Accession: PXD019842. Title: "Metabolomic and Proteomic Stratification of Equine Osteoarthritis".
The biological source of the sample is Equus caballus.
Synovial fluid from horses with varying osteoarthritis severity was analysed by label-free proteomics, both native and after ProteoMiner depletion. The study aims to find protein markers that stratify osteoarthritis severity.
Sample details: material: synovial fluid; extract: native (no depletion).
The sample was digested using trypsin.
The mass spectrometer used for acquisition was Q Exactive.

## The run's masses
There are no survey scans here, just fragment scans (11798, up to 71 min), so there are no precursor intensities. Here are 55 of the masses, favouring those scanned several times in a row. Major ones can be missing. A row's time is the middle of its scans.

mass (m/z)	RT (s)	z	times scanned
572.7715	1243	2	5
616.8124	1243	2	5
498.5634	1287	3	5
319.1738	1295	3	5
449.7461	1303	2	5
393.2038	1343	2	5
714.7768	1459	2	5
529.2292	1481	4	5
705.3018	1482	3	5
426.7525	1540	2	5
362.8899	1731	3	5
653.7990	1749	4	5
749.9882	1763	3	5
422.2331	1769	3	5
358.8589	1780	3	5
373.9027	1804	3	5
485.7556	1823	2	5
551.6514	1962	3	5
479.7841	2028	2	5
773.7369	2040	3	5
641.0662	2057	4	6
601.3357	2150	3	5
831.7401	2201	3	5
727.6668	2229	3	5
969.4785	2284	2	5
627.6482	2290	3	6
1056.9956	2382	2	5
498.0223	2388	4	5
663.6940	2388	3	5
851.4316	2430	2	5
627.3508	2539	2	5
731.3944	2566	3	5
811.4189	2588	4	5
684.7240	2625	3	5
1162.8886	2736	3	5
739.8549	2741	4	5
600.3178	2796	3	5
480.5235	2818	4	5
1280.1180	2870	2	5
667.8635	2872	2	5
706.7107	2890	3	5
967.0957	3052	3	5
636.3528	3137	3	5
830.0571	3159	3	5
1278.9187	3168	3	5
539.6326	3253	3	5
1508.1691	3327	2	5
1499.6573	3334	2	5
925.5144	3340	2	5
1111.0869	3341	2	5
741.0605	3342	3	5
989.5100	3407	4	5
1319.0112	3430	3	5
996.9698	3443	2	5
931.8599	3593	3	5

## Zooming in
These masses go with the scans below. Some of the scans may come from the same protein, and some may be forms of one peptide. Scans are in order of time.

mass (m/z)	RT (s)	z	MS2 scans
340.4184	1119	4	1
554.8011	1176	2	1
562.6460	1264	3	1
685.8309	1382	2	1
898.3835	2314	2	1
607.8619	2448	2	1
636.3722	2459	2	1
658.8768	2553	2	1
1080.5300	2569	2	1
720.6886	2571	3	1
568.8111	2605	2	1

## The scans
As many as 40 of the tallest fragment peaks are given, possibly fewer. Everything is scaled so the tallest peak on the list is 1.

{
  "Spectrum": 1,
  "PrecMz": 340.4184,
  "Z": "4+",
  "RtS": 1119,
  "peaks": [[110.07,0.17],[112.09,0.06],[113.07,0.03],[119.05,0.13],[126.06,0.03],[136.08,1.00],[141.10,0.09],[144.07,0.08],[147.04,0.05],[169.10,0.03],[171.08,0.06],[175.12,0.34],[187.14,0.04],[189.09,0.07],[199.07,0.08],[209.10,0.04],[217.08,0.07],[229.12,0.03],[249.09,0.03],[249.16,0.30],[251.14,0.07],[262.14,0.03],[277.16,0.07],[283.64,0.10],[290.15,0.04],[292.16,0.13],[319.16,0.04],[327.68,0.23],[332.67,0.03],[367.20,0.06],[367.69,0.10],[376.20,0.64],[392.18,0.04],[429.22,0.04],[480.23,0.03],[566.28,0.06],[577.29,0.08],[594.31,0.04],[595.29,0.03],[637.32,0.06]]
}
Peptide call: YIDTDPAHRDR
How sure: secure, 99%
From: Gelsolin (GSN, Q28372)
Peak annotations: 110.07 = Imm-H, 112.09 = Imm-R-NH3, 136.08 = Imm-Y, 141.10 = int PA-CO, 169.10 = int PA, 175.12 = y1, 189.09 = int DT-CO, 199.07 = int DT-H2O, 209.10 = int AH, 217.08 = int DT, 229.12 = int ID, 249.16 = a2, 251.14 = y6+++, 277.16 = b2, 283.64 = y4-NH3++, 290.15 = y2, 292.16 = y4++, 319.16 = y5-NH3++, 327.68 = y5++, 367.20 = y6-H2O++, 367.69 = y6-NH3++, 376.20 = y6++, 392.18 = b3, 429.22 = y3-NH3, 480.23 = int AHRD, 566.28 = y4-NH3, 577.29 = int PAHRD, 637.32 = y5-NH3

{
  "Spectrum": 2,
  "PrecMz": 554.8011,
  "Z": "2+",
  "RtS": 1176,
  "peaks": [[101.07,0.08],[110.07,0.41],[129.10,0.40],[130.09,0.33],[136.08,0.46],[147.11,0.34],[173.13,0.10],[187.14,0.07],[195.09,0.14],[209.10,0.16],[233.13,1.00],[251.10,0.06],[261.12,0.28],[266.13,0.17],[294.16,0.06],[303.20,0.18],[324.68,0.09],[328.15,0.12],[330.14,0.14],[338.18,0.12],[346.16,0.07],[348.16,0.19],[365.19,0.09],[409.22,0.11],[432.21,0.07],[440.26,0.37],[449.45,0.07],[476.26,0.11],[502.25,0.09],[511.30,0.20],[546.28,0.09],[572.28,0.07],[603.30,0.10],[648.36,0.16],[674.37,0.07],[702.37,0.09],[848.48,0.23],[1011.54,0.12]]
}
Peptide call: PYSIHAHGVK
How sure: secure, 99%
From: Ceruloplasmin (CP, F6PQ46)
Peak annotations: 110.07 = Imm-H, 129.10 = y1-H2O, 130.09 = y1-NH3, 136.08 = Imm-Y, 147.11 = y1, 195.09 = int HG, 209.10 = int HA, 233.13 = a2, 251.10 = int YS, 261.12 = b2, 266.13 = int AHG, 294.16 = int HGV, 303.20 = y3, 324.68 = y6++, 330.14 = b3-H2O, 338.18 = int SIH, 346.16 = int HAH, 348.16 = b3, 365.19 = int AHGV, 409.22 = int SIHA, 432.21 = b8++, 440.26 = y4, 511.30 = y5, 648.36 = y6, 848.48 = y8, 1011.54 = y9

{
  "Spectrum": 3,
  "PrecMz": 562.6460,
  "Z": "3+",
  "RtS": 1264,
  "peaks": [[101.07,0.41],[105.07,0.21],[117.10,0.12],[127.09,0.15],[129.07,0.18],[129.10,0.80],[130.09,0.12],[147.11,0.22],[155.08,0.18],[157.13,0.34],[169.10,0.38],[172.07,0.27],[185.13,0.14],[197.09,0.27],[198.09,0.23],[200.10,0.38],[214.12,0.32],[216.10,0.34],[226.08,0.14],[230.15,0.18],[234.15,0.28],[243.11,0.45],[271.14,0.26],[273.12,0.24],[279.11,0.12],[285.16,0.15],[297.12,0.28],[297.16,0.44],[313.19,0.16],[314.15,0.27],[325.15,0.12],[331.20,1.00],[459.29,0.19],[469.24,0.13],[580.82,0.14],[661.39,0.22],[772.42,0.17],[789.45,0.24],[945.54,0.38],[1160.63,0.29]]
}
Peptide call: VNGAAISQGVQTTKPSK
How sure: secure, 99%
From: Immmunoglobulin lambda light chain variable region (IGL, A0A0A1E6F3)
Peak annotations: 101.07 = Imm-Q, 129.07 = int GA, 129.10 = y1-H2O, 130.09 = y1-NH3, 147.11 = y1, 157.13 = int AI-CO, 172.07 = int NG, 185.13 = int AI, 197.09 = b2-NH3, 198.09 = int SQ-H2O, 200.10 = int GAA, 214.12 = b2, 216.10 = int SQ, 230.15 = y4++, 234.15 = y2, 243.11 = int NGA, 271.14 = b3, 273.12 = int SQG, 285.16 = int QGV, 313.19 = y3-H2O, 314.15 = int NGAA, 325.15 = b4-NH3, 331.20 = y3, 459.29 = y4, 580.82 = y11++, 661.39 = y6, 772.42 = y7-NH3, 789.45 = y7, 945.54 = y9, 1160.63 = y11

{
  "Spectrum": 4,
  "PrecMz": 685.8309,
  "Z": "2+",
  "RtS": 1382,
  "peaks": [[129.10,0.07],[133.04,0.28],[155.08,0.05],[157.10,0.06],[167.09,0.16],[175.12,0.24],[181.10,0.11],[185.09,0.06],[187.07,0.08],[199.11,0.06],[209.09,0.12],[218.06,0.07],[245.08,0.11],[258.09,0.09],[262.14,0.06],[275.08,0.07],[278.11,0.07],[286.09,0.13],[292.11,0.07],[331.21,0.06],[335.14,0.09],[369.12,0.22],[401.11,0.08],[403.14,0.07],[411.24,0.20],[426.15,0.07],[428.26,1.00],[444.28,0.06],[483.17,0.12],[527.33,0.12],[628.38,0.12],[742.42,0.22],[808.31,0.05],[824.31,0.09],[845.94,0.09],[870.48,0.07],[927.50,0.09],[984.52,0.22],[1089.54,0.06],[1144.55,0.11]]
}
Peptide call: EPC(cam)GGQNTVPGVR
How sure: secure, 99%
From: Hyaluronan and proteoglycan link protein 1 (HAPLN1, Q28381)
Peak annotations: 129.10 = int GV-CO, 133.04 = Imm-C(cam), 155.08 = int PG, 157.10 = int GV, 175.12 = y1, 199.11 = a2, 209.09 = b2-H2O, 218.06 = int C(cam)G, 258.09 = int PC(cam), 275.08 = int C(cam)GG, 331.21 = y3, 369.12 = b3-H2O, 403.14 = int C(cam)GGQ, 411.24 = y4-NH3, 426.15 = b4-H2O, 428.26 = y4, 483.17 = b5-H2O, 527.33 = y5, 628.38 = y6, 742.42 = y7, 870.48 = y8, 927.50 = y9, 984.52 = y10, 1144.55 = y11

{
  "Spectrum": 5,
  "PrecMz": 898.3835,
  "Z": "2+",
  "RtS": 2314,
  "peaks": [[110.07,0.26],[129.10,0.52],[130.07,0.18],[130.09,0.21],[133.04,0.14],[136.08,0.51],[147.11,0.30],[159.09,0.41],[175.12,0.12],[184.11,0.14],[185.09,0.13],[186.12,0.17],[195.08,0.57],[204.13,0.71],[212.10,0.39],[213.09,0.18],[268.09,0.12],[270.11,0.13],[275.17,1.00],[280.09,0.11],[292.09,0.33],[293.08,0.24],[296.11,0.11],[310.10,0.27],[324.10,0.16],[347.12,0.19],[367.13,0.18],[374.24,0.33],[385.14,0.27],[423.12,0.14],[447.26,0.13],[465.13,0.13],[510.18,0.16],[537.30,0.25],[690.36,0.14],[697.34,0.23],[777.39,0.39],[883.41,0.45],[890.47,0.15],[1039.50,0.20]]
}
Peptide call: unassigned

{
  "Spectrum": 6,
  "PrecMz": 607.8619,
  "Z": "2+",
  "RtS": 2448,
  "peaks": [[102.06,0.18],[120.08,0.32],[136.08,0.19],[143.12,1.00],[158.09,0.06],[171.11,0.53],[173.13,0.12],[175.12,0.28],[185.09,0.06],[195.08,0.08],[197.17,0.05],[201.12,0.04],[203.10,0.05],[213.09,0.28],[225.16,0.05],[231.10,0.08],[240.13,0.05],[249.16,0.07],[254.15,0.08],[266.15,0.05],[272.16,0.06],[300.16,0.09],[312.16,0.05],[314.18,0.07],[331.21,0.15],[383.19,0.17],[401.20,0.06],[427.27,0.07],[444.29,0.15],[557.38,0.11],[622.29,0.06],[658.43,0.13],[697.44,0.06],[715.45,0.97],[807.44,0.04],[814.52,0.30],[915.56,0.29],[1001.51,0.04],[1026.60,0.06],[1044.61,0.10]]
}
Peptide call: VAESLQLVTVR
How sure: probable, 90%
From: UDP-N-acetylglucosamine--dolichyl-phosphate N-acetylglucosaminephosphotransferase (DPAGT1, A0A9L0TJV9)
Peak annotations: 102.06 = Imm-E, 143.12 = a2, 158.09 = y1-NH3, 171.11 = b2, 173.13 = int SL-CO, 175.12 = y1, 201.12 = int SL, 272.16 = a3, 300.16 = b3, 401.20 = int AESL, 697.44 = y6-H2O, 715.45 = y6, 915.56 = y8, 1026.60 = y9-H2O, 1044.61 = y9

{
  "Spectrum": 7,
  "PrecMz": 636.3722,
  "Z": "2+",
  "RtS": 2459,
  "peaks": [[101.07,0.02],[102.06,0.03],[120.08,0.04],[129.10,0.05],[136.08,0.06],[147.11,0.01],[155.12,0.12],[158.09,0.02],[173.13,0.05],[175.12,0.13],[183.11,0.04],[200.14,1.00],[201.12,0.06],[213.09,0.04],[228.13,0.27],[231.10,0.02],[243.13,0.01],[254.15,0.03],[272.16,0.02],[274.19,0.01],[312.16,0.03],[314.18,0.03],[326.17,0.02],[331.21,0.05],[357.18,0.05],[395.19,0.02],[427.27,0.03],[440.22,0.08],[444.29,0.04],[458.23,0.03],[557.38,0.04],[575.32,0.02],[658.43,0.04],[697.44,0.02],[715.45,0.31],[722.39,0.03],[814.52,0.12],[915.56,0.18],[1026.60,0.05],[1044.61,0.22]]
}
Relative to scan 6, the neutral mass is about 57.02 Da heavier. Shared peaks include scan 6's y1, y6, y8 and y9. Moved by the same mass: scan 6's b2 to 228.13, b3 to 357.18.
Peptide call: (cam)-VAESLQLVTVR
How sure: favoured, 65%
Other contenders: something else [outside chance, 35%]
From: UDP-N-acetylglucosamine--dolichyl-phosphate N-acetylglucosaminephosphotransferase (DPAGT1, A0A9L0TJV9), if the peptide is right
Peak annotations: 101.07 = Imm-Q, 102.06 = Imm-E, 129.10 = a1, 158.09 = y1-NH3, 173.13 = int SL-CO, 175.12 = y1, 183.11 = int SL-H2O, 200.14 = a2, 201.12 = int SL, 228.13 = b2, 274.19 = y2, 357.18 = b3, 458.23 = int ESLQ, 697.44 = y6-H2O, 715.45 = y6, 915.56 = y8, 1026.60 = y9-H2O, 1044.61 = y9

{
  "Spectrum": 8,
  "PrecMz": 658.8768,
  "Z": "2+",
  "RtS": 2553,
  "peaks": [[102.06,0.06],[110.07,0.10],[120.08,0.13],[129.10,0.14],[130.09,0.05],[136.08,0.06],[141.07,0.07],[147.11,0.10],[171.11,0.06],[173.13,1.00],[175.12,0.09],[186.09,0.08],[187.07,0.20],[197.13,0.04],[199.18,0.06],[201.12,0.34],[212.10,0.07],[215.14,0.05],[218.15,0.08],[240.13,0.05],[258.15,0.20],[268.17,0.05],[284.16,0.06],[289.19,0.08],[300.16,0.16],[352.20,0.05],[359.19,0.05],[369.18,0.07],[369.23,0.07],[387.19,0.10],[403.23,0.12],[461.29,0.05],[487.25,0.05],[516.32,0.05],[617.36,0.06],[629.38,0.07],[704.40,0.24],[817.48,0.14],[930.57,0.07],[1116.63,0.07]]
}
Peptide call: SLGELISTLNAAK
How sure: secure, 99%
From: Triosephosphate isomerase (TPI1, F6TZS9)
Peak annotations: 102.06 = Imm-E, 129.10 = y1-H2O, 130.09 = y1-NH3, 147.11 = y1, 171.11 = int LG, 173.13 = a2, 186.09 = int NA, 187.07 = int GE, 197.13 = int TL-H2O, 201.12 = b2, 215.14 = int TL, 218.15 = y2, 240.13 = b3-H2O, 258.15 = b3, 289.19 = y3, 300.16 = int LGE, 359.19 = a4, 369.18 = b4-H2O, 387.19 = b4, 403.23 = y4, 516.32 = y5, 617.36 = y6, 704.40 = y7, 817.48 = y8, 930.57 = y9, 1116.63 = y11

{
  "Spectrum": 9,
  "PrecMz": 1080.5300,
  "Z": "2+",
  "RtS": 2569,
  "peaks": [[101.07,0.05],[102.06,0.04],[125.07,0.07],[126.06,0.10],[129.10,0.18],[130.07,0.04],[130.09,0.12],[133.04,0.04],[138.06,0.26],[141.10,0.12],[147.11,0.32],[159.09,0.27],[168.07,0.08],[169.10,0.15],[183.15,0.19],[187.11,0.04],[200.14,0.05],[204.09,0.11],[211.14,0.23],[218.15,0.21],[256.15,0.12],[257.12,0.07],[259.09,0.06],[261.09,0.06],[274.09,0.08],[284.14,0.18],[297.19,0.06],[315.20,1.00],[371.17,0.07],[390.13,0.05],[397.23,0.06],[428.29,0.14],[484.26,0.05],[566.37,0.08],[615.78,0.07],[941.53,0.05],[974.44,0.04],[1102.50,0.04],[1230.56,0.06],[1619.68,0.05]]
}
Peptide call: LPWSTTC(cam)QQQMEELLPAK
How sure: secure, 98%
From: Complement factor B (CFB, A0A3Q2IDD2)
Peak annotations: 101.07 = Imm-Q, 102.06 = Imm-E, 129.10 = y1-H2O, 130.09 = y1-NH3, 133.04 = Imm-C(cam), 141.10 = int PA-CO, 147.11 = y1, 159.09 = Imm-W, 169.10 = int PA, 183.15 = a2, 200.14 = y2-H2O, 211.14 = b2, 218.15 = y2, 256.15 = int PW-CO, 257.12 = int QQ, 259.09 = int EE, 261.09 = int ME, 284.14 = int PW, 297.19 = y3-H2O, 315.20 = y3, 371.17 = int PWS, 390.13 = int MEE, 397.23 = b3, 428.29 = y4, 484.26 = b4, 974.44 = b8, 1102.50 = b9, 1230.56 = b10, 1619.68 = b13

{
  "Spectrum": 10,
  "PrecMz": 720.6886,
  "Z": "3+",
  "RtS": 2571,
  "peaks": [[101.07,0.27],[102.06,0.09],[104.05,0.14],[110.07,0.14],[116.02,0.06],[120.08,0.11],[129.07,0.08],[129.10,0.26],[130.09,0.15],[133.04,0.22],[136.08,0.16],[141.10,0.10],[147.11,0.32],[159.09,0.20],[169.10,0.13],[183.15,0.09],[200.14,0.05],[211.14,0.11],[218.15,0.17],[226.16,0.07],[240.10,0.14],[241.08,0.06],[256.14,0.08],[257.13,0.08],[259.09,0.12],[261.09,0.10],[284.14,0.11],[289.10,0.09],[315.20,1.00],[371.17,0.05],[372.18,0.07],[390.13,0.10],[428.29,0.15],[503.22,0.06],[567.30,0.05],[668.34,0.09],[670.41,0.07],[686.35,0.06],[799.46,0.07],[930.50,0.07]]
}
The same neutral mass as scan 9, in a different charge state and at about the same time. Recurring here: scan 9's b2, y1, y2, y3 and y4.
Peptide call: LPWSTTC(cam)QQQMEELLPAK
How sure: secure, 99%
From: Complement factor B (CFB, A0A3Q2IDD2)
Peak annotations: 101.07 = Imm-Q, 102.06 = Imm-E, 104.05 = Imm-M, 129.10 = y1-H2O, 130.09 = y1-NH3, 133.04 = Imm-C(cam), 141.10 = int PA-CO, 147.11 = y1, 159.09 = Imm-W, 169.10 = int PA, 183.15 = a2, 200.14 = y2-H2O, 211.14 = b2, 218.15 = y2, 241.08 = int EE-H2O, 256.14 = int PW-CO, 257.13 = int QQ, 259.09 = int EE, 261.09 = int ME, 284.14 = int PW, 289.10 = int C(cam)Q, 315.20 = y3, 371.17 = int PWS, 372.18 = int EEL, 390.13 = int MEE, 428.29 = y4, 503.22 = int MEEL, 567.30 = b5-H2O, 668.34 = b6-H2O, 670.41 = y6, 686.35 = b6, 799.46 = y7, 930.50 = y8

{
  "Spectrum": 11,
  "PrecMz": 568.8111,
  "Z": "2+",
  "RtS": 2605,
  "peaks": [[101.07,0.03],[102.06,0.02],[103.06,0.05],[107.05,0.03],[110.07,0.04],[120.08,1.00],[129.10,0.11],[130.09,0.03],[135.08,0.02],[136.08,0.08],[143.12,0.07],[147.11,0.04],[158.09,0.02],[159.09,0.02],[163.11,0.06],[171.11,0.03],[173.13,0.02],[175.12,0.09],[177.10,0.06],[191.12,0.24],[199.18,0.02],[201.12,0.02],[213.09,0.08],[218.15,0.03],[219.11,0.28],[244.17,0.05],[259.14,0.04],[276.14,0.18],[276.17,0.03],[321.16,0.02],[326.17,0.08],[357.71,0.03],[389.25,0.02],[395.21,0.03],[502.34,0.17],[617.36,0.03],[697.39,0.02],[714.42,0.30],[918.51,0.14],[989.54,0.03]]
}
Peptide call: FAGFPDLITR
How sure: secure, 99%
From: Maltase-glucoamylase (MGAM, A0A3Q2LDB5)
Peak annotations: 120.08 = Imm-F, 158.09 = y1-NH3, 175.12 = y1, 191.12 = a2, 213.09 = int PD, 219.11 = b2, 259.14 = y2-NH3, 276.14 = b3, 276.17 = y2, 326.17 = int PDL, 357.71 = y6++, 389.25 = y3, 502.34 = y4, 617.36 = y5, 697.39 = y6-NH3, 714.42 = y6, 918.51 = y8, 989.54 = y9

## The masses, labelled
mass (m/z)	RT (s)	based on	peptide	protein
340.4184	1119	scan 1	YIDTDPAHRDR	GSN
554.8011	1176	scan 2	PYSIHAHGVK	Ceruloplasmin (F6PQ46)
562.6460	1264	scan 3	VNGAAISQGVQTTKPSK	IGL
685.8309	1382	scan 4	EPC(cam)GGQNTVPGVR	HAPLN1
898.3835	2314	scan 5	not assigned	-
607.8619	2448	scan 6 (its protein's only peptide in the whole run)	VAESLQLVTVR	DPAGT1 (rests on one peptide)
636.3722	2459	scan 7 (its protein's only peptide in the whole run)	(cam)-VAESLQLVTVR (uncertain)	DPAGT1, if the peptide is right (rests on one peptide)
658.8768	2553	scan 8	SLGELISTLNAAK	TPI1
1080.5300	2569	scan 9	LPWSTTC(cam)QQQMEELLPAK	CFB
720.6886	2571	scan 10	LPWSTTC(cam)QQQMEELLPAK	CFB
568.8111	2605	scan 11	FAGFPDLITR	MGAM